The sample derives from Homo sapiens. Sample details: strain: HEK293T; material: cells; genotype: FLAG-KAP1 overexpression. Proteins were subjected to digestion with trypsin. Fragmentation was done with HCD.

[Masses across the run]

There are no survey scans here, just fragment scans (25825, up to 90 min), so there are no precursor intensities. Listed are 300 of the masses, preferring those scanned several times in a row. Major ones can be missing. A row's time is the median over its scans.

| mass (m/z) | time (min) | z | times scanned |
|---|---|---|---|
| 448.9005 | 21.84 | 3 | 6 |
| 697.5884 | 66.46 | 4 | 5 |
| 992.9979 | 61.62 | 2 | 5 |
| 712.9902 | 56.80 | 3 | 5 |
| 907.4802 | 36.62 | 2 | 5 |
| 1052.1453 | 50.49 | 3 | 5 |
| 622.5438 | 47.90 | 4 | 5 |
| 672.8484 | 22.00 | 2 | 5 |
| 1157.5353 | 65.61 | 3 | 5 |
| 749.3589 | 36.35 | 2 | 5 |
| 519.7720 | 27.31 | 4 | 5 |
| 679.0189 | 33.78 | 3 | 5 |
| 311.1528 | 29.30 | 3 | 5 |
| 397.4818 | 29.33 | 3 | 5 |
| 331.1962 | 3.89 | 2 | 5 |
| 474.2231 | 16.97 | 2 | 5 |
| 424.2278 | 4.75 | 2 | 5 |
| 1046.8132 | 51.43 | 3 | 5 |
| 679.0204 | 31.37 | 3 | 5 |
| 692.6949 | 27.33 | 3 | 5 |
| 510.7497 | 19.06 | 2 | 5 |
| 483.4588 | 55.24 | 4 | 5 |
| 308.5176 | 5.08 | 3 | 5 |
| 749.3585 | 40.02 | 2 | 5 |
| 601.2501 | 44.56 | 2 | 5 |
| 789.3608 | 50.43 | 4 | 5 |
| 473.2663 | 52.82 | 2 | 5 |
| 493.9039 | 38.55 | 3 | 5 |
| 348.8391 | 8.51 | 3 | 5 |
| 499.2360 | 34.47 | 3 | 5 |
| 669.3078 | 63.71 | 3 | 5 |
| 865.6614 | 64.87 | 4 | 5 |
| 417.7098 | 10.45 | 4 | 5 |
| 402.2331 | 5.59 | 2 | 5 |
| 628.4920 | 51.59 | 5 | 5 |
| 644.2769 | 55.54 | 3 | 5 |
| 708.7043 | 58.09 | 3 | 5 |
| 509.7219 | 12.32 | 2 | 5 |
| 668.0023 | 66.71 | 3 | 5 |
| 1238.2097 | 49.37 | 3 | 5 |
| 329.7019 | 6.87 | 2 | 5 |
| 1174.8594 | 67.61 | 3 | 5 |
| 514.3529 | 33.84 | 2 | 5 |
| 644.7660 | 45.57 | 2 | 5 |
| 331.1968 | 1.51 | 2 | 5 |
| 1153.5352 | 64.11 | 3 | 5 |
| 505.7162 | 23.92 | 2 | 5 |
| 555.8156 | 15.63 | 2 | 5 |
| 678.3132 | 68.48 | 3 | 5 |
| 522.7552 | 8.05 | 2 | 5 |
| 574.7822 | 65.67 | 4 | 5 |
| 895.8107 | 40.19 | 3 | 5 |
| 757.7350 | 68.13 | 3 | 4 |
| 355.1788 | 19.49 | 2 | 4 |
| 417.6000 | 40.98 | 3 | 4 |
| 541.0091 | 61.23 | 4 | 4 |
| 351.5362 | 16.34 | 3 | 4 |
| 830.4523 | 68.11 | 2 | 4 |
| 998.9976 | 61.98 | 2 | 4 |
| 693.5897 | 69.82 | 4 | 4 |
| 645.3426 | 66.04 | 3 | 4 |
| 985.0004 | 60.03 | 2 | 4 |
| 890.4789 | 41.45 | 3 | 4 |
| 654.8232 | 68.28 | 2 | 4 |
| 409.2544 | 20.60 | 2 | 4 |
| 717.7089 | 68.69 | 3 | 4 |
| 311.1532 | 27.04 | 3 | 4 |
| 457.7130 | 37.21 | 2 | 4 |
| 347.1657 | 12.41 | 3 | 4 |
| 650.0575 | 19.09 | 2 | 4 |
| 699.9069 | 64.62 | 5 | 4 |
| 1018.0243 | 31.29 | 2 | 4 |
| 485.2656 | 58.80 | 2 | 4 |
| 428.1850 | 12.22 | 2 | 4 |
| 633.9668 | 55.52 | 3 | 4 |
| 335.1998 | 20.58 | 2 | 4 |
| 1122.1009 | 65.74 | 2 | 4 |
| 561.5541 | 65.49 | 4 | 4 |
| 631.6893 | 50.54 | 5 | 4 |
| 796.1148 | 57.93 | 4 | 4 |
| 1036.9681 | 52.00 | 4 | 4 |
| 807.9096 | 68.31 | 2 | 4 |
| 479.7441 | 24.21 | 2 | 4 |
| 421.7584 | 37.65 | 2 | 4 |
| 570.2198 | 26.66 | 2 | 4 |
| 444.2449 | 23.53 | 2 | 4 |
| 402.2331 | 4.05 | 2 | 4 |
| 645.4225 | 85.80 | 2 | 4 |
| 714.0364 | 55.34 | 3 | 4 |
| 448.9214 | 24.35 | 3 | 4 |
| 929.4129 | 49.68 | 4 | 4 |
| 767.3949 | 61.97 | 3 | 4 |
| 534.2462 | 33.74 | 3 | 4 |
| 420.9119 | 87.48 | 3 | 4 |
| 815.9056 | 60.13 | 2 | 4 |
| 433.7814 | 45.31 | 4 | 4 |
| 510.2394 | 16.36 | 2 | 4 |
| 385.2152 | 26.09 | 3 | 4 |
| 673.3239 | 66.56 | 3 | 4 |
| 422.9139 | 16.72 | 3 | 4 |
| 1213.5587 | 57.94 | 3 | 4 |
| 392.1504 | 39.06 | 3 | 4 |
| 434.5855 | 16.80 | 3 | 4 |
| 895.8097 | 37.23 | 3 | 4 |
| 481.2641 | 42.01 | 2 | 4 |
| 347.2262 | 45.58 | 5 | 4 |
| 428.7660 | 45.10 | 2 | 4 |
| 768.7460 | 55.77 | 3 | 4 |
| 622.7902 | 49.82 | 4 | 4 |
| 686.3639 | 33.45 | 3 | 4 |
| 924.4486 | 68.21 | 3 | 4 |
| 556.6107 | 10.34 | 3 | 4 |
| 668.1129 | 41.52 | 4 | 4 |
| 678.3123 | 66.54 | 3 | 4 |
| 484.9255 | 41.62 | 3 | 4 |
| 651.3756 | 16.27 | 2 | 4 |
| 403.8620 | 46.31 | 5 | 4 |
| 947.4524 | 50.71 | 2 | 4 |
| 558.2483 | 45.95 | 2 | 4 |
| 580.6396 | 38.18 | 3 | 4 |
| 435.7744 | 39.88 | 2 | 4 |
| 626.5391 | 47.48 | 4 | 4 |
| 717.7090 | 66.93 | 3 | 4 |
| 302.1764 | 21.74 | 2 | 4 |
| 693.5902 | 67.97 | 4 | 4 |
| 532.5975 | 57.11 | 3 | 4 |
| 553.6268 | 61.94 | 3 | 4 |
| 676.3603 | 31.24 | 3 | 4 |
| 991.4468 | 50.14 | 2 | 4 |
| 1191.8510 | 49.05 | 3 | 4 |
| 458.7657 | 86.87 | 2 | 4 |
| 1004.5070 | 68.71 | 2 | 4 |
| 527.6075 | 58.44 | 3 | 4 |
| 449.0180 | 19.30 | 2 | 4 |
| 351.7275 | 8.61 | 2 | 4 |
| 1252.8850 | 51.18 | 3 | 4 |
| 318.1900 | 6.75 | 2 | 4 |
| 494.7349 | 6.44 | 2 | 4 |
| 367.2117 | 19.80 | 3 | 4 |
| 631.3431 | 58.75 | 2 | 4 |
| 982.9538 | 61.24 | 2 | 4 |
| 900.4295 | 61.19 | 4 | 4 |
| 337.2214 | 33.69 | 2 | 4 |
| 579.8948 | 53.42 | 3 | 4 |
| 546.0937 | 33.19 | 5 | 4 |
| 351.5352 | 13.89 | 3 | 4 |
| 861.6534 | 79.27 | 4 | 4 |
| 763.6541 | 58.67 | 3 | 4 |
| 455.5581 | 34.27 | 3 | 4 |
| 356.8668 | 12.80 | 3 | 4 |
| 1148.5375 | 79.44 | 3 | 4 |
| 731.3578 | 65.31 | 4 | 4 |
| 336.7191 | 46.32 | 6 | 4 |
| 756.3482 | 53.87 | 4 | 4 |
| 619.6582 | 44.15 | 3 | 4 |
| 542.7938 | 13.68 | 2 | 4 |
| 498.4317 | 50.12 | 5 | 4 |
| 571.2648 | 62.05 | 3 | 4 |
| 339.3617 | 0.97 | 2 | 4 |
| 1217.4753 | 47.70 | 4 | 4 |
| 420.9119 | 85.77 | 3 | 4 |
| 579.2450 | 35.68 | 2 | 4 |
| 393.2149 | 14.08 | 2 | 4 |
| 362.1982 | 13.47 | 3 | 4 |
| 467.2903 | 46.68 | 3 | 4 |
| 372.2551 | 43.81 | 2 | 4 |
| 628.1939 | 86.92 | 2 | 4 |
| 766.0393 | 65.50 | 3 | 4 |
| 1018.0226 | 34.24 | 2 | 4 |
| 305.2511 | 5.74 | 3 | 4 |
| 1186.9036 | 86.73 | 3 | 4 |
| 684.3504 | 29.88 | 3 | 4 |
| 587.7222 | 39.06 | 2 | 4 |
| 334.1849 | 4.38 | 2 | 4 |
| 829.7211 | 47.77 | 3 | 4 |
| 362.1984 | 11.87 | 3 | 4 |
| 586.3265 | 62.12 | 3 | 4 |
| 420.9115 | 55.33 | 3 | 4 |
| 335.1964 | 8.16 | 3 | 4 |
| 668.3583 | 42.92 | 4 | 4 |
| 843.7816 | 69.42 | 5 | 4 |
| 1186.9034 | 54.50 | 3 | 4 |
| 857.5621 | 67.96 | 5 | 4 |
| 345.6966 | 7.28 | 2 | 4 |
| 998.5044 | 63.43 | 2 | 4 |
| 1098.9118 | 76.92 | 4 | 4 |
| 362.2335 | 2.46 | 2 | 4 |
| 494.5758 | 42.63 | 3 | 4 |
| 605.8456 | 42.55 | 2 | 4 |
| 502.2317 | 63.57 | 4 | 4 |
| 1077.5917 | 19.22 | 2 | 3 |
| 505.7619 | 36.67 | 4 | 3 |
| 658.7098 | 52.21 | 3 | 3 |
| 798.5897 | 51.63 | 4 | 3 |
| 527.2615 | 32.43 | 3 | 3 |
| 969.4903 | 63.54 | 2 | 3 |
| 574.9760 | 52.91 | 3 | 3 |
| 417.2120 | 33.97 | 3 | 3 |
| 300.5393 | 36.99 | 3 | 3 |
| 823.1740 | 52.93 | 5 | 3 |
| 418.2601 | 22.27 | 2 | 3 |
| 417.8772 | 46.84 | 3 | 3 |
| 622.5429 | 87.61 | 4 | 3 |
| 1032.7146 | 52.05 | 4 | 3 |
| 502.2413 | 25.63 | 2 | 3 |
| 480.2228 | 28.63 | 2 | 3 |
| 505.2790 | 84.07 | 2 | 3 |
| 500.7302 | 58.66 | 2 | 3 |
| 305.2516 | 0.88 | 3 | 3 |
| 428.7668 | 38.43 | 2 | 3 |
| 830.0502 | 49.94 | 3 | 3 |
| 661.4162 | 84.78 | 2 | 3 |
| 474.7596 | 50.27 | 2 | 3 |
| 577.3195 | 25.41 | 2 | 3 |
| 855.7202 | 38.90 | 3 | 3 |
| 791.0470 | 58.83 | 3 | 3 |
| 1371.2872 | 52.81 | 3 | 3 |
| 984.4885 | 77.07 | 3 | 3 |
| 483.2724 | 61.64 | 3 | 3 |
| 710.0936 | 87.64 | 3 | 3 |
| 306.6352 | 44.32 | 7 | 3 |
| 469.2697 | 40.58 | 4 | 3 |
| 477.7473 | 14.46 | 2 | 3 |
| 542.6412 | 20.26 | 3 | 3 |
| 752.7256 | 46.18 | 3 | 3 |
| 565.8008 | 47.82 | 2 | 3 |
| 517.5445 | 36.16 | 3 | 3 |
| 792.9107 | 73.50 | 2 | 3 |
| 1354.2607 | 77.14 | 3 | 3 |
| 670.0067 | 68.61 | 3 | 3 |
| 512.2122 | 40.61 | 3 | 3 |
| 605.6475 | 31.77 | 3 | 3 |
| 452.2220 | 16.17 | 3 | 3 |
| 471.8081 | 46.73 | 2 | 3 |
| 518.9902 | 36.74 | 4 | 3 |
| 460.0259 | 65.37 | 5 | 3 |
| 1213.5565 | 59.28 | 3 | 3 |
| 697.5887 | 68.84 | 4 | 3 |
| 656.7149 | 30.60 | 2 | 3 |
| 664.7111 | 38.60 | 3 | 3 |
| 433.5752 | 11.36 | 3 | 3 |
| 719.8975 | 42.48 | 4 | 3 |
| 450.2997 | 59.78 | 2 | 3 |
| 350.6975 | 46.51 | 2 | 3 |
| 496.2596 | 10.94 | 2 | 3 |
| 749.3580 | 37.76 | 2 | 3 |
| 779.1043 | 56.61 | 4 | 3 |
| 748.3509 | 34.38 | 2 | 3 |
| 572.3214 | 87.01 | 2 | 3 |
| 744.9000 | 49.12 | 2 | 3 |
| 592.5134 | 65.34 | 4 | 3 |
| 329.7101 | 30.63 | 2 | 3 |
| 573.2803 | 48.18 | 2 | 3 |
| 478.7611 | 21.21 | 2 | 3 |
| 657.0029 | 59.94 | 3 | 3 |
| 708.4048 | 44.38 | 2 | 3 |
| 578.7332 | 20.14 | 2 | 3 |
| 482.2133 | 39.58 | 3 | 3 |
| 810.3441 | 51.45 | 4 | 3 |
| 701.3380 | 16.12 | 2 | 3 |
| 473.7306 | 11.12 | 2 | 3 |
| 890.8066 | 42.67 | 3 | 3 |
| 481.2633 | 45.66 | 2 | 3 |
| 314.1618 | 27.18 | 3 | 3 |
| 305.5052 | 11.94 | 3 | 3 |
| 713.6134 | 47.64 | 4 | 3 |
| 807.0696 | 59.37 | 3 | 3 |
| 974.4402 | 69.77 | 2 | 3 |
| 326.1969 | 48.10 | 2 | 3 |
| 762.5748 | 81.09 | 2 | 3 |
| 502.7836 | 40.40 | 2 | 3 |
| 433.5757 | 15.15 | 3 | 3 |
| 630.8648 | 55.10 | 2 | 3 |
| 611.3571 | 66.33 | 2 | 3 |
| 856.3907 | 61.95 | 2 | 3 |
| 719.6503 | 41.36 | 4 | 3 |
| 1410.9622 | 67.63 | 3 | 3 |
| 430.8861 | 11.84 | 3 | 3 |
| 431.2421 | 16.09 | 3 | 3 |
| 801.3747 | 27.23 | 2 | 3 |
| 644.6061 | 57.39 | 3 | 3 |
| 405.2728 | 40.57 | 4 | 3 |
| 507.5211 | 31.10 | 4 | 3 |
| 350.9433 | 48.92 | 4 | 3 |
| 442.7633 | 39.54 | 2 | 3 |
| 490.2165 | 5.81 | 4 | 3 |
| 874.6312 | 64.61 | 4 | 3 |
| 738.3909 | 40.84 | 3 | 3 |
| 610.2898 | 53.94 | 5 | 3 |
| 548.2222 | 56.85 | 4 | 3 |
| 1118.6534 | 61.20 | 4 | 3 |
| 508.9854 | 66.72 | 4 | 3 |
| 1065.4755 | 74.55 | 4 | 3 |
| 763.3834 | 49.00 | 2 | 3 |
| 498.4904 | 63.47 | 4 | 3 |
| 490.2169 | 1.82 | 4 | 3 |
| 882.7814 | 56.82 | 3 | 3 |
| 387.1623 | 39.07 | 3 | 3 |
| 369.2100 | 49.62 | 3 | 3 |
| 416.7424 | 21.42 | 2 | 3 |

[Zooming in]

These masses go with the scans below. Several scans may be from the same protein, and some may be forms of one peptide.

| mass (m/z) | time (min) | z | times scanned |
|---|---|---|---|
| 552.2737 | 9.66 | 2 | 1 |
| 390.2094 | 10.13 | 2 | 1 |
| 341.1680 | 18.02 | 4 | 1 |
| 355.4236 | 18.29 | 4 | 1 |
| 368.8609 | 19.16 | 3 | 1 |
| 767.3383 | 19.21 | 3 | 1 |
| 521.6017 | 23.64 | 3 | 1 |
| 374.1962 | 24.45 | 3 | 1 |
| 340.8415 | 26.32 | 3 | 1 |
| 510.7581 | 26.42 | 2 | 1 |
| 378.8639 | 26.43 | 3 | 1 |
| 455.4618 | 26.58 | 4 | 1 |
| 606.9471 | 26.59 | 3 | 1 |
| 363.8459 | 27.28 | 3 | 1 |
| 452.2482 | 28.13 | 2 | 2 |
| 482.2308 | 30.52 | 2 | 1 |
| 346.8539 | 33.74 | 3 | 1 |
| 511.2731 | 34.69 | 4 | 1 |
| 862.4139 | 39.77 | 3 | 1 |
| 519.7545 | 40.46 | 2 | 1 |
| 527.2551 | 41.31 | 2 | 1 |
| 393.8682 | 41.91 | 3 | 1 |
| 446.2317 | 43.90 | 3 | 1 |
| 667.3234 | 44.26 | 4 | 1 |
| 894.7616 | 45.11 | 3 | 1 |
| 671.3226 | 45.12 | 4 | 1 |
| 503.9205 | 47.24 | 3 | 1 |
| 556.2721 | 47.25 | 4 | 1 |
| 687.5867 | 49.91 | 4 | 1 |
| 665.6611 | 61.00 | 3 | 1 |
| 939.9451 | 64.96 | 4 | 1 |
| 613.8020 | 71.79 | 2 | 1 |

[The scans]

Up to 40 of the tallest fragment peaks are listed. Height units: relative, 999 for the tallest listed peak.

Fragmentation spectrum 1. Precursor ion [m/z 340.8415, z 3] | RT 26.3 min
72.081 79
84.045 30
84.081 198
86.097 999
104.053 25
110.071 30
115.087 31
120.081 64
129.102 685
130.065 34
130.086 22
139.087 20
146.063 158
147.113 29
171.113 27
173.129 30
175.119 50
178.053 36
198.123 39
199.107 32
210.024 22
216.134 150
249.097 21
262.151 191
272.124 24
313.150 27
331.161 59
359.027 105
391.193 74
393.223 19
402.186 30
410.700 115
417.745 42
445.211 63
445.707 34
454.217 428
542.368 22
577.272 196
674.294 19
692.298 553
Identified fragments: y_1 175.119 | y_2 262.151 | y_3 391.193 | y_4 577.272 | y_5 692.298 | y_6++ 410.700 | y_7++ 454.217 | y_5-H2O 674.294 | y_6-NH3++ 402.186 | y_7-H2O++ 445.211 | y_7-NH3++ 445.707 | a_2 173.129 | internal SK-H2O 198.123 | internal SK 216.134 | internal SKD-H2O 313.150 | internal SKD 331.161 | imm E-H2O 84.045 | imm K-NH3 84.081 | imm L/I 86.097
Peptide: LSKDWESR (0.99)

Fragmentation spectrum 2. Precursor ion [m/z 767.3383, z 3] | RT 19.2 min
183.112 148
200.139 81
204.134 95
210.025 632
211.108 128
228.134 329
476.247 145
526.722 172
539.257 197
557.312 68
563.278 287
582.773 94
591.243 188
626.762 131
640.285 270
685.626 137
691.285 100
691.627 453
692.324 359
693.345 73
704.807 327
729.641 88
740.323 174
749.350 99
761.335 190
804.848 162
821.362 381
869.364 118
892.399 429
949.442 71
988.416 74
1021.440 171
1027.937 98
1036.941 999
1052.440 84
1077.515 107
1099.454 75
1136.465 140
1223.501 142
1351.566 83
Identified fragments: y_2 204.134 | y_5 476.247 | y_6 563.278 | y_7 692.324 | y_8 821.362 | y_9 892.399 | y_10 1021.440 | y_11 1136.465 | y_12 1223.501 | y_14 1351.566 | y_19++ 988.416 | y_20++ 1036.941 | y_20+++ 691.627 | y_21+++ 729.641 | b_2 228.134 | b_8 949.442 | b_10 1077.515 | b_10++ 539.257 | b_11++ 582.773 | b_12++ 640.285 | b_13++ 704.807 | b_14++ 740.323 | b_15++ 804.848 | b_16++ 869.364 | y_20-H2O++ 1027.937 | b_2-NH3 211.108 | a_2 200.139 | precursor-H2O+++ 761.335
Peptide: LNPHRESDGASDEAEESGSQGK (0.99)

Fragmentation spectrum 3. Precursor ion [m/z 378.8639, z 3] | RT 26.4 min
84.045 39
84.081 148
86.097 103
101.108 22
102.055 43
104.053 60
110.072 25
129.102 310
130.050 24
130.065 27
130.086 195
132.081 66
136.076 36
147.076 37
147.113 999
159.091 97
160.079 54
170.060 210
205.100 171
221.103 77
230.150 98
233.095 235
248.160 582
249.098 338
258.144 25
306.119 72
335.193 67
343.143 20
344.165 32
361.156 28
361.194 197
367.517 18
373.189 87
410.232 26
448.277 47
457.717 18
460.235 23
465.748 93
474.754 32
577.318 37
Identified fragments: y_1 147.113 | y_2 248.160 | y_3 335.193 | y_4 448.277 | y_5 577.318 | y_7++ 410.232 | y_8++ 474.754 | y_1-H2O 129.102 | y_1-NH3 130.086 | y_2-H2O 230.150 | y_8-H2O++ 465.748 | precursor-NH3+++ 373.189 | internal KE 258.144 | imm E-H2O 84.045 | imm K-NH3 84.081 | imm L/I 86.097 | imm K 101.108 | imm E 102.055 | imm W 159.091
Peptide: WENKELSTK (0.99)

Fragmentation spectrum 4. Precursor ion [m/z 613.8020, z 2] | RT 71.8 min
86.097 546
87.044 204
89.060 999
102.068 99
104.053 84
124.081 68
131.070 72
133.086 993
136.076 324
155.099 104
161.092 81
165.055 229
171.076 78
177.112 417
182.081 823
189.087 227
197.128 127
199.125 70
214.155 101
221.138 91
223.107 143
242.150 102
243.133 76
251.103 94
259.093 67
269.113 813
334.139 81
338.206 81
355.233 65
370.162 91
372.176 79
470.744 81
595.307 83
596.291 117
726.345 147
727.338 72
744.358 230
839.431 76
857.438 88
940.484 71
Identified fragments: y_1 182.081 | y_2 269.113 | y_3 370.162 | b_2 242.150 | b_3 355.233 | b_6 744.358 | b_7 857.438 | y_2-H2O 251.103 | b_3-NH3 338.206 | b_5-H2O 595.307 | b_5-NH3 596.291 | b_6-H2O 726.345 | b_6-NH3 727.338 | b_7-H2O 839.431 | b_8-H2O 940.484 | a_2 214.155 | internal TS-CO 161.092 | internal TS-H2O 171.076 | internal TS 189.087 | internal LE 243.133 | internal EE 259.093 | internal LEE 372.176 | imm L/I 86.097 | imm M 104.053 | imm Y 136.076
Peptide: QLLEEMLTSY (0.99)

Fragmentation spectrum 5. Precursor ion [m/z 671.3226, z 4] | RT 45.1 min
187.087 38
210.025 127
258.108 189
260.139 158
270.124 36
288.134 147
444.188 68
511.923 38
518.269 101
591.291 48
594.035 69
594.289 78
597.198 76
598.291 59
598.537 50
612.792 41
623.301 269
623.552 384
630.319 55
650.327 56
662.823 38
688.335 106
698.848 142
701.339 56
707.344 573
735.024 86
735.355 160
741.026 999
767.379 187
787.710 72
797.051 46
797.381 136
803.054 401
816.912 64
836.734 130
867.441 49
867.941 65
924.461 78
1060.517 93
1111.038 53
Identified fragments: y_5 518.269 | y_11++ 630.319 | y_12++ 698.848 | y_13++ 767.379 | y_13+++ 511.923 | y_14++ 816.912 | y_15++ 867.441 | y_16++ 924.461 | y_18+++ 688.335 | y_19++ 1060.517 | y_19+++ 707.344 | y_20++ 1111.038 | y_20+++ 741.026 | y_21+++ 803.054 | b_3-H2O 258.108 | b_4-H2O 444.188 | internal TW-CO 260.139 | internal TW-H2O 270.124 | internal TW 288.134 | y_15++ M+1 867.941
Peptide: SSTWTGSQNTVHHIRDEIDTGANR (0.99)

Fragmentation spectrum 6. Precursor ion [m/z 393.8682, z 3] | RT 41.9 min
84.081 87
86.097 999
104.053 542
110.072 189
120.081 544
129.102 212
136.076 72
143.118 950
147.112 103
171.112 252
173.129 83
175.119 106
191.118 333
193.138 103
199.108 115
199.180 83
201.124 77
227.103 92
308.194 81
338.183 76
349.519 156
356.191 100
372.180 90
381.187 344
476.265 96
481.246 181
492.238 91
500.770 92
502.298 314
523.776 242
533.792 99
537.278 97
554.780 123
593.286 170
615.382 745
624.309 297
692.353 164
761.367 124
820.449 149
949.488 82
Identified fragments: y_1 175.119 | y_4 537.278 | y_5 624.309 | y_6 761.367 | y_6++ 381.187 | y_8++ 481.246 | y_9++ 554.780 | y_6-H2O++ 372.180 | a_2 191.118 | internal SLH 338.183 | imm L/I 86.097 | imm H 110.072 | imm F 120.081
Peptide: AFSLHSSFQR (0.99)

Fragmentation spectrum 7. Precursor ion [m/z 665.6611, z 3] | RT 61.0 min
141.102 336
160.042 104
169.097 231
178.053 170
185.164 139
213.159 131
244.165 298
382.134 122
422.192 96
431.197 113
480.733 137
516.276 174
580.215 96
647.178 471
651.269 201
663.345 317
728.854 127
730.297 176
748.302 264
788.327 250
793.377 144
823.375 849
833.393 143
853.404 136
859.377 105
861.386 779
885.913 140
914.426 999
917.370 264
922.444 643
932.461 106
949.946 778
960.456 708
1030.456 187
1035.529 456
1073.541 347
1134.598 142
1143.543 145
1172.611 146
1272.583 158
Identified fragments: y_2 244.165 | y_5 516.276 | y_6 663.345 | y_7 823.375 | y_8 922.444 | y_9 1035.529 | y_10 1134.598 | b_7 748.302 | b_8 861.386 | b_8++ 431.197 | b_9 960.456 | b_9++ 480.733 | b_10 1073.541 | b_11 1172.611 | b_7-H2O 730.297 | b_8-H2O++ 422.192 | a_8 833.393 | a_9 932.461 | internal AP-CO 141.102 | internal AP 169.097 | internal IV-CO 185.164 | internal IV 213.159
Peptide: GSRDNMSIVLVC[+57.0215]FSNAPK (0.90)

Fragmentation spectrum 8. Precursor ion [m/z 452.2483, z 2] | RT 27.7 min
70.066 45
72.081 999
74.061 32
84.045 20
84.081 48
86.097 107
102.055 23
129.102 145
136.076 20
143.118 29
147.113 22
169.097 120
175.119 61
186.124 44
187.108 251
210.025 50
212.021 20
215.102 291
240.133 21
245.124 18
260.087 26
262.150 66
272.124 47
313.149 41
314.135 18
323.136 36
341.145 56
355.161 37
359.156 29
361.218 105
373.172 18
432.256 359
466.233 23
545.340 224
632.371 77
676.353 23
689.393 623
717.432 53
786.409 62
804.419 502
Identified fragments: y_1 175.119 | y_2 262.150 | y_3 361.218 | y_4 432.256 | y_5 545.340 | y_6 632.371 | y_7 689.393 | y_8 804.419 | b_2 215.102 | b_3 272.124 | b_4 359.156 | y_2-NH3 245.124 | y_8-H2O 786.409 | b_4-H2O 341.145 | a_2 187.108 | internal N[+0.9840]GS 260.087 | internal N[+0.9840]GSL 373.172 | imm V 72.081 | imm L/I 86.097
Peptide: VN[+0.9840]GSLAVSR (0.99)

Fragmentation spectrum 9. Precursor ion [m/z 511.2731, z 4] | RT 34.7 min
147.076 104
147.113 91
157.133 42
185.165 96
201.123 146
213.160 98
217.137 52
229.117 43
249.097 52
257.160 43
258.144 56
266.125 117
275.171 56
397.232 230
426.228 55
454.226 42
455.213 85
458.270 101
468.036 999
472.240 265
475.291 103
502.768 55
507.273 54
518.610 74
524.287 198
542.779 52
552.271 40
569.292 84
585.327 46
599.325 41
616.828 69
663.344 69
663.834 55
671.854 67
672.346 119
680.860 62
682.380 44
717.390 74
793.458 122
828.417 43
Identified fragments: y_1 147.113 | y_2 275.171 | y_4 475.291 | y_6 717.390 | y_10++ 616.828 | y_11++ 680.860 | y_13+++ 524.287 | b_4 472.240 | b_5 569.292 | b_6 682.380 | b_9++ 542.779 | b_10++ 599.325 | b_11++ 663.344 | y_2-H2O 257.160 | y_2-NH3 258.144 | y_5-H2O 585.327 | y_7-NH3 828.417 | y_11-H2O++ 671.854 | y_11-NH3++ 672.346 | b_4-H2O 454.226 | b_4-NH3 455.213 | internal SI 201.123 | internal ID 229.117 | internal QH 266.125
Peptide: KIDDPLQHHLQNQSIQK (0.99)

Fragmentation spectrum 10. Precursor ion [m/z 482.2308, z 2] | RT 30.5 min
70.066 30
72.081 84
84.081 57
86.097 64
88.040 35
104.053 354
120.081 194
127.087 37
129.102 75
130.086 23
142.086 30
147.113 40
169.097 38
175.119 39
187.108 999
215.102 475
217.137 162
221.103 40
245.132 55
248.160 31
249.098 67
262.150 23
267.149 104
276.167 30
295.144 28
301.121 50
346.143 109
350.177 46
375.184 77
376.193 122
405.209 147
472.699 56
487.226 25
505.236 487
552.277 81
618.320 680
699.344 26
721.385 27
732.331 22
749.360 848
Identified fragments: y_1 175.119 | y_2 262.150 | y_3 376.193 | y_4 505.236 | y_5 618.320 | y_6 749.360 | y_6++ 375.184 | b_2 215.102 | b_3 346.143 | y_4-H2O 487.226 | y_6-NH3 732.331 | a_1 88.040 | a_2 187.108 | internal ML-CO 217.137 | internal ML 245.132 | imm V 72.081 | imm L/I 86.097 | imm M 104.053
Peptide: DVMLENSR (0.99)

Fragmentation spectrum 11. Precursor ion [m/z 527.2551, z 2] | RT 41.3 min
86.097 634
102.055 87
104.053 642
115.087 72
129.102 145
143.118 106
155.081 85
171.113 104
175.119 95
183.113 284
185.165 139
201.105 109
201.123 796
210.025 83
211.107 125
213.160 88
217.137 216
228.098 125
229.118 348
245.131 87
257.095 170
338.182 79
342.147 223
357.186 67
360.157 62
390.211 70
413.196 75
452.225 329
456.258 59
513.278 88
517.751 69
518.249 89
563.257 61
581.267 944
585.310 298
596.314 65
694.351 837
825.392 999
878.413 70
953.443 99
Identified fragments: y_1 175.119 | y_2 338.182 | y_3 452.225 | y_4 581.267 | y_5 694.351 | y_6 825.392 | y_6++ 413.196 | b_2 229.118 | b_3 360.157 | y_4-H2O 563.257 | b_2-H2O 211.107 | b_3-H2O 342.147 | a_1 102.055 | a_2 201.123 | precursor-H2O++ 518.249 | internal ML-CO 217.137 | internal ML 245.131 | imm L/I 86.097 | imm M 104.053
Peptide: EVMLENYR (0.99)

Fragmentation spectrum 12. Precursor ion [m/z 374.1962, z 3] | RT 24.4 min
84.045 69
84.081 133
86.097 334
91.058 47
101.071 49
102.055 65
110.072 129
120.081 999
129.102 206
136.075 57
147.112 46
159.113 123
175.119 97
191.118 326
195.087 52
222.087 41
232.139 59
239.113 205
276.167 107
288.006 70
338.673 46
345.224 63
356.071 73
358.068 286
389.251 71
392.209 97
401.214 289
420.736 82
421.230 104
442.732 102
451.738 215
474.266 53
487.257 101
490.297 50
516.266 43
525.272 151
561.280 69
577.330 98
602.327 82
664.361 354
Identified fragments: y_1 175.119 | y_2 276.167 | y_3 389.251 | y_4 490.297 | y_5 577.330 | y_6 664.361 | y_7++ 401.214 | y_8++ 451.738 | y_9++ 525.272 | y_7-H2O++ 392.209 | y_8-H2O++ 442.732 | y_9-H2O++ 516.266 | a_2 191.118 | internal TH 239.113 | imm L/I 86.097 | imm H 110.072 | imm F 120.081
Peptide: AFTHSSTLTR (0.99)

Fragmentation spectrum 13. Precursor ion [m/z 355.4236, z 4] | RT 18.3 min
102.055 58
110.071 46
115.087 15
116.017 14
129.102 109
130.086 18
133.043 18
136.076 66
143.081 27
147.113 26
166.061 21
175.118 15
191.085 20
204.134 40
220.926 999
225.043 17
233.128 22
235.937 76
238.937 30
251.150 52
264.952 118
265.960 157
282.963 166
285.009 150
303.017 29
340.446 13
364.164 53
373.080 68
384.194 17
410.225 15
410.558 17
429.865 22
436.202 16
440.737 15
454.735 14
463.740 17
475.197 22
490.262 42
Identified fragments: y_1 147.113 | y_2 204.134 | y_3 364.164 | b_2 251.150 | b_8++ 463.740 | y_1-H2O 129.102 | y_1-NH3 130.086 | y_4-H2O 475.197 | b_8-H2O++ 454.735 | imm E 102.055 | imm H 110.071 | imm C(cam) 133.043 | imm Y 136.076
Peptide: IHTGEKPYEC[+57.0215]GK (0.90)

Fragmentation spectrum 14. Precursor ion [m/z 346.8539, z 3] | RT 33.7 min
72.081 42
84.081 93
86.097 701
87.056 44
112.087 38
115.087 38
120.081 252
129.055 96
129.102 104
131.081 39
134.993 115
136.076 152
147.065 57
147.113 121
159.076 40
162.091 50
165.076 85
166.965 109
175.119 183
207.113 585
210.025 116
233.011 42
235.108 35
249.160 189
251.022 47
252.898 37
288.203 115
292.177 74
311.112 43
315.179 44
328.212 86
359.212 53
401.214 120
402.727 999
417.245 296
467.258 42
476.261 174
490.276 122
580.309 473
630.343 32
Identified fragments: y_1 175.119 | y_4 490.276 | y_6++ 359.212 | y_7++ 402.727 | y_8++ 476.261 | b_2 235.108 | y_5-NH3++ 315.179 | y_8-H2O++ 467.258 | a_2 207.113 | internal SA-CO 131.081 | internal SA 159.076 | imm R-NH3 112.087 | imm F 120.081
Peptide: SFSARPAFR (0.98)

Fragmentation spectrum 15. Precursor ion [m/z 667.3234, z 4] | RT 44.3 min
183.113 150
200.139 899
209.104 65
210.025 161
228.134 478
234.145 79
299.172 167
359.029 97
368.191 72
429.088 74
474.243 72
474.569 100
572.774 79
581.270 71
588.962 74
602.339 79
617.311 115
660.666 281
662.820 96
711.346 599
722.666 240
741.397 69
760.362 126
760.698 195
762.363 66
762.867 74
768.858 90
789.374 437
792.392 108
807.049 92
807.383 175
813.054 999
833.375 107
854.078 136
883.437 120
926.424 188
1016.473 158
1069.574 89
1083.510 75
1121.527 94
Identified fragments: y_4 474.243 | y_5 602.339 | y_11++ 662.820 | y_12++ 711.346 | y_12+++ 474.569 | y_13++ 768.858 | y_14++ 833.375 | y_15++ 926.424 | y_18++ 1083.510 | y_18+++ 722.666 | y_19+++ 760.362 | y_20+++ 789.374 | y_21+++ 813.054 | b_2 228.134 | b_3 299.172 | b_4-H2O 368.191 | a_2 200.139 | y_19+++ M+1 760.698
Peptide: NLASIGEKWEDPNVEDQHKNQGR isolated at M+2 (0.99)

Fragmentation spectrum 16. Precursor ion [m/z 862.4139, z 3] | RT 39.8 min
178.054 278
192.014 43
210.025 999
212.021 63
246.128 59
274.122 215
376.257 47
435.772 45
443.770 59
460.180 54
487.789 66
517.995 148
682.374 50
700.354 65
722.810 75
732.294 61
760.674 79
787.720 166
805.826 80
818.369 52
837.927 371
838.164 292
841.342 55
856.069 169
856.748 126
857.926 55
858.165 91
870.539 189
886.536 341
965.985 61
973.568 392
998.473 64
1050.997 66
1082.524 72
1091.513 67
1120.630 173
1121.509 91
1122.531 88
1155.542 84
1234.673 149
Identified fragments: y_3 376.257 | y_8 886.536 | y_8++ 443.770 | y_9 973.568 | y_10 1120.630 | y_11 1234.673 | y_12++ 682.374 | y_18++ 998.473 | y_21++ 1155.542 | b_2 274.122 | b_4 460.180 | b_13++ 732.294 | b_14++ 805.826 | y_20-NH3++ 1082.524 | a_2 246.128 | precursor-NH3+++ 856.069
Peptide: LC[+57.0215]EGKEGSQC[+57.0215]AENFSPNLSVTKK isolated at M+2 (0.90)

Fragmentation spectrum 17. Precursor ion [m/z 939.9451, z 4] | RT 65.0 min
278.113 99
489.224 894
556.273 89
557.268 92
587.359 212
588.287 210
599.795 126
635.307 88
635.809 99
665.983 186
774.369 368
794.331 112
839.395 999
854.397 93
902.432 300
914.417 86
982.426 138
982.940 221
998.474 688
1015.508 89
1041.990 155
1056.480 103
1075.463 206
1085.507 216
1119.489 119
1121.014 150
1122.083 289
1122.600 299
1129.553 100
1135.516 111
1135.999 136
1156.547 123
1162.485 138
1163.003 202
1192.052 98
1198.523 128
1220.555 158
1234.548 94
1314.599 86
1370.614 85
Identified fragments: y_4 489.224 | y_5 588.287 | y_6 774.369 | y_7 902.432 | y_8 1015.508 | y_9 1129.553 | b_2 278.113 | b_20++ 1135.516 | b_21++ 1192.052 | b_22++ 1220.555 | b_24++ 1370.614 | b_27+++ 1056.480 | y_8-NH3 998.474
Peptide: YNPVLNDSQKTHENNEDDGVLGWNIQWVPC[+57.0215]GR isolated at M+2 (0.90)

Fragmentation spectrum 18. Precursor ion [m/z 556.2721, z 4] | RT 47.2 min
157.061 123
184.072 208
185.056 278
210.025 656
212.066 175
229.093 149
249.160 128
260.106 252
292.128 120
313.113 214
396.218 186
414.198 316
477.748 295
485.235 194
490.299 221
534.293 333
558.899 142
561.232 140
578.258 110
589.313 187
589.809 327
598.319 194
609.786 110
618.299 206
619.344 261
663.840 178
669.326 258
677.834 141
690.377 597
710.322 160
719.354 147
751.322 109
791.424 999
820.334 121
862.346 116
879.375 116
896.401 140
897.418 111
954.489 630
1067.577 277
Identified fragments: y_4 490.299 | y_5 619.344 | y_6 690.377 | y_7 791.424 | y_7++ 396.218 | y_8 954.489 | y_8++ 477.748 | y_9 1067.577 | y_9++ 534.293 | y_10++ 598.319 | y_11++ 663.840 | b_2 229.093 | b_8 896.401 | b_10++ 578.258 | y_10-H2O++ 589.313 | y_10-NH3++ 589.809 | y_12-NH3++ 719.354 | b_2-NH3 212.066 | b_7-NH3 751.322 | b_8-NH3 879.375 | internal MQ 260.106
Peptide: NNSIHAMQMQLYTAETNKK (0.99)

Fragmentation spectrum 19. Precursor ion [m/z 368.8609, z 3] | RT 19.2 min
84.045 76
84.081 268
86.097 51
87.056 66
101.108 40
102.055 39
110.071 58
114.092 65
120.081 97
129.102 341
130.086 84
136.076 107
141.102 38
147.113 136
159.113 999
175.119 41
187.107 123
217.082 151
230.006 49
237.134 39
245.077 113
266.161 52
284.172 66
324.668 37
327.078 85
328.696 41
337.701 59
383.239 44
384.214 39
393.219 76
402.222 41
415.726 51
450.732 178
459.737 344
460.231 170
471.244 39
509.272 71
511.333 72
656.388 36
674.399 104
Identified fragments: y_1 147.113 | y_2 284.172 | y_3 383.239 | y_4 511.333 | y_5 674.399 | y_5++ 337.701 | y_6++ 402.222 | y_7++ 459.737 | y_8++ 509.272 | b_2 187.107 | y_1-H2O 129.102 | y_1-NH3 130.086 | y_2-H2O 266.161 | y_6-H2O++ 393.219 | y_7-H2O++ 450.732 | a_2 159.113 | internal DE-CO 217.082 | internal VH 237.134 | internal DE 245.077 | imm E-H2O 84.045 | imm K-NH3 84.081 | imm K 101.108 | imm E 102.055 | imm H 110.071 | imm Y 136.076
Peptide: SVDEYKVHK (0.99)

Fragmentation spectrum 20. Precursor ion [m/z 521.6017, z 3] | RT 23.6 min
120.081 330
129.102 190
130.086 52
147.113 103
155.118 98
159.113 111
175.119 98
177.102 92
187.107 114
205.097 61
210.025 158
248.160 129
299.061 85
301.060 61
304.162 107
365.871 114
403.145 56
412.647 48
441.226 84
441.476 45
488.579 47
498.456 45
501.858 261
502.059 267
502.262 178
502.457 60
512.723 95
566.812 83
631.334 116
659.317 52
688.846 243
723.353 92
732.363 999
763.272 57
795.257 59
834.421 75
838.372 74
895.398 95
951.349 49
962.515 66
Identified fragments: y_1 147.113 | y_7 834.421 | y_8 962.515 | y_10++ 566.812 | y_11++ 631.334 | y_12++ 688.846 | y_13++ 732.363 | y_13+++ 488.579 | b_2 187.107 | y_1-H2O 129.102 | y_1-NH3 130.086 | y_13-H2O++ 723.353 | a_2 159.113 | internal SDEA 403.145
Peptide: VSDEAVKKDSELDK (0.99)

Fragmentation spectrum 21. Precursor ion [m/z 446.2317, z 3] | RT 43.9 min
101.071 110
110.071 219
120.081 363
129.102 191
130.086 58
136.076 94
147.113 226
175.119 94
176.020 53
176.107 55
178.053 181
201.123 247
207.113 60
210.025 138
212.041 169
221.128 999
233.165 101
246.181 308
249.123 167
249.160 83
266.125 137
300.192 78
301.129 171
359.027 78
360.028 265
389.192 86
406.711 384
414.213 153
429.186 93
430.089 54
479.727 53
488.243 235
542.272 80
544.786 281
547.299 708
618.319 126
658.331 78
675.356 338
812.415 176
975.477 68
Identified fragments: y_1 175.119 | y_4 547.299 | y_5 675.356 | y_6 812.415 | y_6++ 406.711 | y_7 975.477 | y_7++ 488.243 | y_8++ 544.786 | y_9++ 618.319 | b_2 249.123 | y_5-NH3 658.331 | y_7-NH3++ 479.727 | a_2 221.128 | internal HQ 266.125 | internal YH 301.129 | internal IYH 414.213 | internal YHQ 429.186 | internal IYHQ 542.272 | imm Q 101.071 | imm H 110.071 | imm F 120.081 | imm Y 136.076
Peptide: TFIYHQPFQR (0.99)

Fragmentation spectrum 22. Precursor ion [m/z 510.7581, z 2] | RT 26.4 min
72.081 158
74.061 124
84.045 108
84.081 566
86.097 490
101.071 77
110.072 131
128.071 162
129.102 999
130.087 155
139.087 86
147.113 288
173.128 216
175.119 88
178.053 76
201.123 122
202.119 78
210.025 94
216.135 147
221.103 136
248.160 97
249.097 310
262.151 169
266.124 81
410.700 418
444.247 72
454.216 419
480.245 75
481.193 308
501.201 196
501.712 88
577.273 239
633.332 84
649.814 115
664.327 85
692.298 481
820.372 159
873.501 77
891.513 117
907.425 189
The same neutral mass as scan 1, at another charge and at about the same time. Recurring here: that scan's y_1, y_2, y_4, y_5, y_6++ and y_7++.
Identified fragments: y_1 175.119 | y_2 262.151 | y_4 577.273 | y_5 692.298 | y_6++ 410.700 | y_7 907.425 | y_7++ 454.216 | b_2 201.123 | b_4 444.247 | a_2 173.128 | imm E-H2O 84.045 | imm K-NH3 84.081 | imm L/I 86.097
Peptide: LSKDWESR (0.99)

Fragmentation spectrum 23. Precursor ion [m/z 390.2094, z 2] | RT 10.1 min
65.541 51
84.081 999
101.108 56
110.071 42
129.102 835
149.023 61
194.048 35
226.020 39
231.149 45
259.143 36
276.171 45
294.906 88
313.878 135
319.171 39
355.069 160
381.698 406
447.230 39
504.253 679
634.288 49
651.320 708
Identified fragments: y_3 319.171 | y_4 447.230 | y_5 504.253 | y_6 651.320 | b_2 276.171 | y_6-NH3 634.288 | b_2-NH3 259.143 | a_1 101.108 | precursor-NH3++ 381.698 | imm K-NH3 84.081
Peptide: KFGQGSR (0.90)

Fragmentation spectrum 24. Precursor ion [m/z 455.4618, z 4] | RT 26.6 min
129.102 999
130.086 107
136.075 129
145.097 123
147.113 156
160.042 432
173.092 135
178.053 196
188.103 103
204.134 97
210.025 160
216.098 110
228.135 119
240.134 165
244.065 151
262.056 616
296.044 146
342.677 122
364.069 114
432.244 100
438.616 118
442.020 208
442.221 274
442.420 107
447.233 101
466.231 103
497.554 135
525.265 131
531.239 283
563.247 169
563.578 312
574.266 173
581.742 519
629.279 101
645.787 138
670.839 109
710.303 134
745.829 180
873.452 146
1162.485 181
Identified fragments: y_1 147.113 | y_2 204.134 | y_5 629.279 | y_9 1162.485 | y_9++ 581.742 | y_10++ 645.787 | y_11++ 710.303 | y_12++ 745.829 | y_12+++ 497.554 | y_13+++ 531.239 | b_2 228.135 | y_1-H2O 129.102 | y_1-NH3 130.086
Peptide: INTAEKPFEC[+57.0215]HQC[+57.0215]GK (0.99)

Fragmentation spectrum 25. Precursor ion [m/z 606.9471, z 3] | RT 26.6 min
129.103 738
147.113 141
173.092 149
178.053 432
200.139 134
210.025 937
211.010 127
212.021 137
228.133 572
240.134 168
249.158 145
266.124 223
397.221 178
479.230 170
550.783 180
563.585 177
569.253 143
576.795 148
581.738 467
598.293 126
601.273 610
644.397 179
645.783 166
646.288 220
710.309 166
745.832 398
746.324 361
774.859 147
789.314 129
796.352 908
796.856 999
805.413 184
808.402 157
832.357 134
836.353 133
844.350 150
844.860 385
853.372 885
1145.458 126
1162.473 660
Same neutral mass as scan 24, at another charge and at about the same time. Shared peaks include scan 24's b_2, y_1, y_9, y_9++, y_10++, y_11++ and y_12++.
Identified fragments: y_1 147.113 | y_6 789.314 | y_9 1162.473 | y_9++ 581.738 | y_10++ 645.783 | y_11++ 710.309 | y_12++ 745.832 | y_13++ 796.352 | y_14++ 853.372 | y_14+++ 569.253 | b_2 228.133 | y_1-H2O 129.103 | y_9-NH3 1145.458 | y_14-NH3++ 844.860 | a_2 200.139 | precursor-NH3+++ 601.273 | internal TA 173.092 | internal HQ 266.124 | y_10++ M+1 646.288 | y_13++ M+1 796.856
Peptide: INTAEKPFEC[+57.0215]HQC[+57.0215]GK (0.99)

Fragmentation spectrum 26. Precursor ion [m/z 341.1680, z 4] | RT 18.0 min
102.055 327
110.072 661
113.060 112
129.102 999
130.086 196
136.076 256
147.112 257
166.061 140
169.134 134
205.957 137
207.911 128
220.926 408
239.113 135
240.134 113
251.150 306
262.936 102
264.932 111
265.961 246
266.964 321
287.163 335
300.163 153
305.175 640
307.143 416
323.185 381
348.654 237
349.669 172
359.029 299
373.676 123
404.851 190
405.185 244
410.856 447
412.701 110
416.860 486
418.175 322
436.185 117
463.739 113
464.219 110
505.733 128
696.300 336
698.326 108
Identified fragments: y_1 147.112 | y_2 307.143 | y_3 436.185 | y_5 696.300 | y_5++ 348.654 | y_6++ 412.701 | y_8++ 505.733 | y_10+++ 416.860 | b_2 251.150 | b_8++ 463.739 | y_1-H2O 129.102 | y_1-NH3 130.086 | y_3-H2O 418.175 | imm E 102.055 | imm H 110.072 | imm Y 136.076
Peptide: IHTGEKPYEC[+57.0215]K (0.60) or THIGEKPYEC[+57.0215]K (0.25)
Different peptides fit this precursor.

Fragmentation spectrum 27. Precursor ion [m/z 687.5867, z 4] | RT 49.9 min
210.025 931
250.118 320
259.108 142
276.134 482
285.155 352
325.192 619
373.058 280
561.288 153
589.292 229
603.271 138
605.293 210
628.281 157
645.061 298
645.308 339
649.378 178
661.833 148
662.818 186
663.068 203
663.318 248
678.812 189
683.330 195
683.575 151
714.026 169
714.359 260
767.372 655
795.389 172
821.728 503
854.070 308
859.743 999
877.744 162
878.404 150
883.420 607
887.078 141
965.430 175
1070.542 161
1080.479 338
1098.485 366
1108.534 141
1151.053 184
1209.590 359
Identified fragments: y_6 649.378 | y_6++ 325.192 | y_10 1108.534 | y_11 1209.590 | y_11++ 605.293 | y_12++ 661.833 | y_19++ 1070.542 | y_19+++ 714.026 | y_20+++ 767.372 | y_21+++ 821.728 | y_22+++ 859.743 | y_22++++ 645.061 | y_23+++ 883.420 | y_23++++ 662.818 | b_3 285.155 | precursor-NH3++++ 683.330 | y_22++++ M+1 645.308 | y_23++++ M+1 663.068 | y_23++++ M+2 663.318 | precursor-NH3++++ M+1 683.575 | y_19+++ M+1 714.359
Peptide: VANYC[+57.0215]STHLLEHITTNEDFRAAGK (0.90)

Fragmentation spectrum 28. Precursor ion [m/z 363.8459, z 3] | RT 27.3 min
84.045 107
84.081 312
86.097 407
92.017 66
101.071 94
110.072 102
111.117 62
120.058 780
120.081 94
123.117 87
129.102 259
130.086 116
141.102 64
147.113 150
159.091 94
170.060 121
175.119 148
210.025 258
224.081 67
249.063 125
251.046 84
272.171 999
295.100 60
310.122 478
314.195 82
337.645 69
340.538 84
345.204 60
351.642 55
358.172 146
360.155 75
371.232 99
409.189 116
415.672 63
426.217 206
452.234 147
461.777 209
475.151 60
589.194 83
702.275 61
Identified fragments: y_1 147.113 | b_4 475.151 | b_5 589.194 | b_5++ 295.100 | b_6 702.275 | b_6++ 351.642 | b_7++ 415.672 | y_1-H2O 129.102 | y_1-NH3 130.086 | y_3-NH3 371.232 | precursor-NH3+++ 358.172 | imm Q-NH3 84.045 | imm K-NH3 84.081 | imm L/I 86.097 | imm Q 101.071 | imm H 110.072
Peptide: C[+39.9949]GHHNLQLK (0.70) or other (0.30)

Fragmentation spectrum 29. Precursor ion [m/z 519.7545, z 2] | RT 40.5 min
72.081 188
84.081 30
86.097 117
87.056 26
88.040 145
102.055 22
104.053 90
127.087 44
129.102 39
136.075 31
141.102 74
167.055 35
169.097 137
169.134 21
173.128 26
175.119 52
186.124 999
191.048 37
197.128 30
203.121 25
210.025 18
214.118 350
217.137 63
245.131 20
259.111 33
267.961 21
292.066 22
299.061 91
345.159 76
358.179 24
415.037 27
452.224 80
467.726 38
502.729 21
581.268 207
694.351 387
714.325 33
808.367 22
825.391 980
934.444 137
Identified fragments: y_1 175.119 | y_3 452.224 | y_4 581.268 | y_5 694.351 | y_6 825.391 | b_2 214.118 | b_3 345.159 | y_6-NH3 808.367 | a_1 87.056 | a_2 186.124 | internal ML-CO 217.137 | internal ML 245.131 | imm V 72.081 | imm L/I 86.097 | imm E 102.055 | imm M 104.053 | imm Y 136.075
Peptide: NVMLENYR (0.99)

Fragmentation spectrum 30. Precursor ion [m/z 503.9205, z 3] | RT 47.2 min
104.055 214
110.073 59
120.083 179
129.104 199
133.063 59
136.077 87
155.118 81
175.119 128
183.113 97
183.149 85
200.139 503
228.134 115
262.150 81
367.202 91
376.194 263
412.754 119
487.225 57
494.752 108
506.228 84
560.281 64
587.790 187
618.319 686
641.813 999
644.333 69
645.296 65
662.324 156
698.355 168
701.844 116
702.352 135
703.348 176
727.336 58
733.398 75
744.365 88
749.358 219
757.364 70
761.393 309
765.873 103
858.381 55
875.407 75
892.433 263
Relative to scan 10, the neutral mass is about 546.29 Da heavier. The peaks in common include scan 10's y_1, y_2, y_3, y_5 and y_6. Shifted by that mass: that scan's b_2 to 761.393 (b_6 here), b_3 to 892.433 (b_7 here).
Identified fragments: y_1 175.119 | y_2 262.150 | y_3 376.194 | y_5 618.319 | y_6 749.358 | y_9++ 560.281 | y_10++ 641.813 | y_11++ 698.355 | b_2 228.134 | b_5 662.324 | b_6 761.393 | b_7 892.433 | y_4-H2O 487.225 | b_5-NH3 645.296 | b_6-NH3 744.365 | b_7-NH3 875.407 | b_8-NH3++ 494.752 | a_2 200.139 | a_6 733.398 | imm M 104.055 | imm Y 136.077
Peptide: NLYRDVMLENSR (0.99)

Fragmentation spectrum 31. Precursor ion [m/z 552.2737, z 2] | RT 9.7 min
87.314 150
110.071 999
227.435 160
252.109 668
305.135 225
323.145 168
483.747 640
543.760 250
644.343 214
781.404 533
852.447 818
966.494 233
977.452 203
Identified fragments: y_7 644.343 | y_8 781.404 | y_9 852.447 | y_10 966.494 | y_10++ 483.747 | b_2 252.109 | b_3 323.145 | b_3-H2O 305.135 | precursor-NH3++ 543.760 | imm H 110.071
Peptide: HNAHGAGNGLR (0.90)

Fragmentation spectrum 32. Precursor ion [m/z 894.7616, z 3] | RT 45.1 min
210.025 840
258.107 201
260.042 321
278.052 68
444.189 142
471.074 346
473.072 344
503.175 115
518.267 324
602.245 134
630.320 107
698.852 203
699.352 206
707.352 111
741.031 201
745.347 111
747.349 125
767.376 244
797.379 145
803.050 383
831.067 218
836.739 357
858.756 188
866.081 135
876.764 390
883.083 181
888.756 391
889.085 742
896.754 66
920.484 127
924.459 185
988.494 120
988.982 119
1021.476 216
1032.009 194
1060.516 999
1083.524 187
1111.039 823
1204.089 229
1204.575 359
Same neutral mass as scan 5, at another charge and at about the same time. The peaks in common include that scan's y_5, y_11++, y_12++, y_13++, y_16++, y_19++, y_20++ and y_21+++.
Identified fragments: y_5 518.267 | y_11++ 630.320 | y_12++ 698.852 | y_13++ 767.376 | y_16++ 924.459 | y_17++ 988.494 | y_18++ 1032.009 | y_19++ 1060.516 | y_20++ 1111.039 | y_21++ 1204.089 | y_21+++ 803.050 | y_22+++ 836.739 | b_3-H2O 258.107 | b_4-H2O 444.189 | precursor-H2O+++ 888.756 | precursor-NH3+++ 889.085 | y_12++ M+1 699.352
Peptide: SSTWTGSQNTVHHIRDEIDTGANR (0.90)

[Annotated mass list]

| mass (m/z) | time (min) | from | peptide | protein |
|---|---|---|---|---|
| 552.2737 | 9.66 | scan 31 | HNAHGAGNGLR | PPM1B |
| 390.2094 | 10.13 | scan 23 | KFGQGSR | RPS29 |
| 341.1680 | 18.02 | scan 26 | IHTGEKPYEC[+57.0215]K (uncertain) | ZNF709 (or a close relative), if the peptide is right |
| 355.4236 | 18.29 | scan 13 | IHTGEKPYEC[+57.0215]GK | ZNF114 (or a close relative) |
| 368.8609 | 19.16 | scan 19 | SVDEYKVHK | ZNF724 (or a close relative) |
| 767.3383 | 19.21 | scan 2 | LNPHRESDGASDEAEESGSQGK | PPM1B |
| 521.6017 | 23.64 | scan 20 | VSDEAVKKDSELDK | PPM1B |
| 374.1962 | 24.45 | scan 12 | AFTHSSTLTR | ZNF554 |
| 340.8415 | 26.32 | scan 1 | LSKDWESR | ZNF302 |
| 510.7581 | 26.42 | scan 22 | LSKDWESR | ZNF302 |
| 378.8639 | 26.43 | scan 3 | WENKELSTK | ZNF302 (or a close relative) |
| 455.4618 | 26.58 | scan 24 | INTAEKPFEC[+57.0215]HQC[+57.0215]GK | ZNF554 |
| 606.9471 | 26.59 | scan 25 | INTAEKPFEC[+57.0215]HQC[+57.0215]GK | ZNF554 |
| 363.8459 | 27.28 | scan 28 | C[+39.9949]GHHNLQLK (uncertain) | ZNF724, if the peptide is right |
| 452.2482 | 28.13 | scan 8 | VN[+0.9840]GSLAVSR | PPM1B (or a close relative) |
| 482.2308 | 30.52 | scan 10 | DVMLENSR | ZNF114 |
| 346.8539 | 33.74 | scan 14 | SFSARPAFR | ZNF791 |
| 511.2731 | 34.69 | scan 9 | KIDDPLQHHLQNQSIQK | ZNF615 |
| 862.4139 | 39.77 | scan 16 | LC[+57.0215]EGKEGSQC[+57.0215]AENFSPNLSVTKK isolated at M+2 | ZNF791 |
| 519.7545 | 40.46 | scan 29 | NVMLENYR | ZNF724 (or a close relative) |
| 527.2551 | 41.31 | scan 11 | EVMLENYR | ZNF554 (or a close relative) |
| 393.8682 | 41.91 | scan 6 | AFSLHSSFQR | ZNF791 |
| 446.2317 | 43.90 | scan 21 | TFIYHQPFQR | ZNF791 |
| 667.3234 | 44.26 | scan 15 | NLASIGEKWEDPNVEDQHKNQGR isolated at M+2 | ZNF791 |
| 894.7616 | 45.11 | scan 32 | SSTWTGSQNTVHHIRDEIDTGANR | ZNF114 |
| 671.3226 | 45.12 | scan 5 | SSTWTGSQNTVHHIRDEIDTGANR | ZNF114 |
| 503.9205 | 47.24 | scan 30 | NLYRDVMLENSR | ZNF114 |
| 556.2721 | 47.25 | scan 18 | NNSIHAMQMQLYTAETNKK | ZNF114 |
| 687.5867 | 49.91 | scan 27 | VANYC[+57.0215]STHLLEHITTNEDFRAAGK | PPM1B |
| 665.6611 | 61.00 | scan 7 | GSRDNMSIVLVC[+57.0215]FSNAPK | PPM1B |
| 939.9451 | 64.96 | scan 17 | YNPVLNDSQKTHENNEDDGVLGWNIQWVPC[+57.0215]GR isolated at M+2 | ZNF114 |
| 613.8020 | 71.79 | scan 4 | QLLEEMLTSY | PPM1B |

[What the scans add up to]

- Scans 1, 3 and 22: 2 peptides of Isoform 2 of Zinc finger protein 302 (ZNF302, Q9NR11-2). These scans cover residues 69-85 of its 399 residues. 1 of the peptides could also come from a close relative.
- Scans 2, 4, 7, 8, 20, 27 and 31: 7 peptides of Protein phosphatase 1B (PPM1B, O75688). These scans cover residues 13-23, 67-90, 192-200, 283-314, 370-391 and 409-418 of its 479 residues. 1 of the peptides could also come from a close relative.
- Scans 5, 10, 13, 17, 18, 30 and 32: 6 peptides of Zinc finger protein 114 (ZNF114, Q8NC26). These scans cover residues 29-40, 160-191, 197-220, 259-277 and 325-336 of its 417 residues. 1 of the peptides could also come from a close relative.
- Scans 6, 14, 15, 16 and 21: 5 peptides of Zinc finger protein 791 (ZNF791, Q3KP31). These scans cover residues 39-61, 71-93, 168-177, 336-344 and 532-541 of its 576 residues.
- Scans 11, 12, 24 and 25: 3 peptides of Zinc finger protein 554 (ZNF554, Q86TJ5). These scans cover residues 72-79, 317-331 and 360-369 of its 538 residues. 1 of the peptides could also come from a close relative.
- Scans 19 and 29: 2 peptides of Zinc finger protein 724 (ZNF724, A8MTY0). These scans cover residues 31-38 and 119-127 of its 619 residues. Each could also come from a close relative. Scan 28 may belong here too.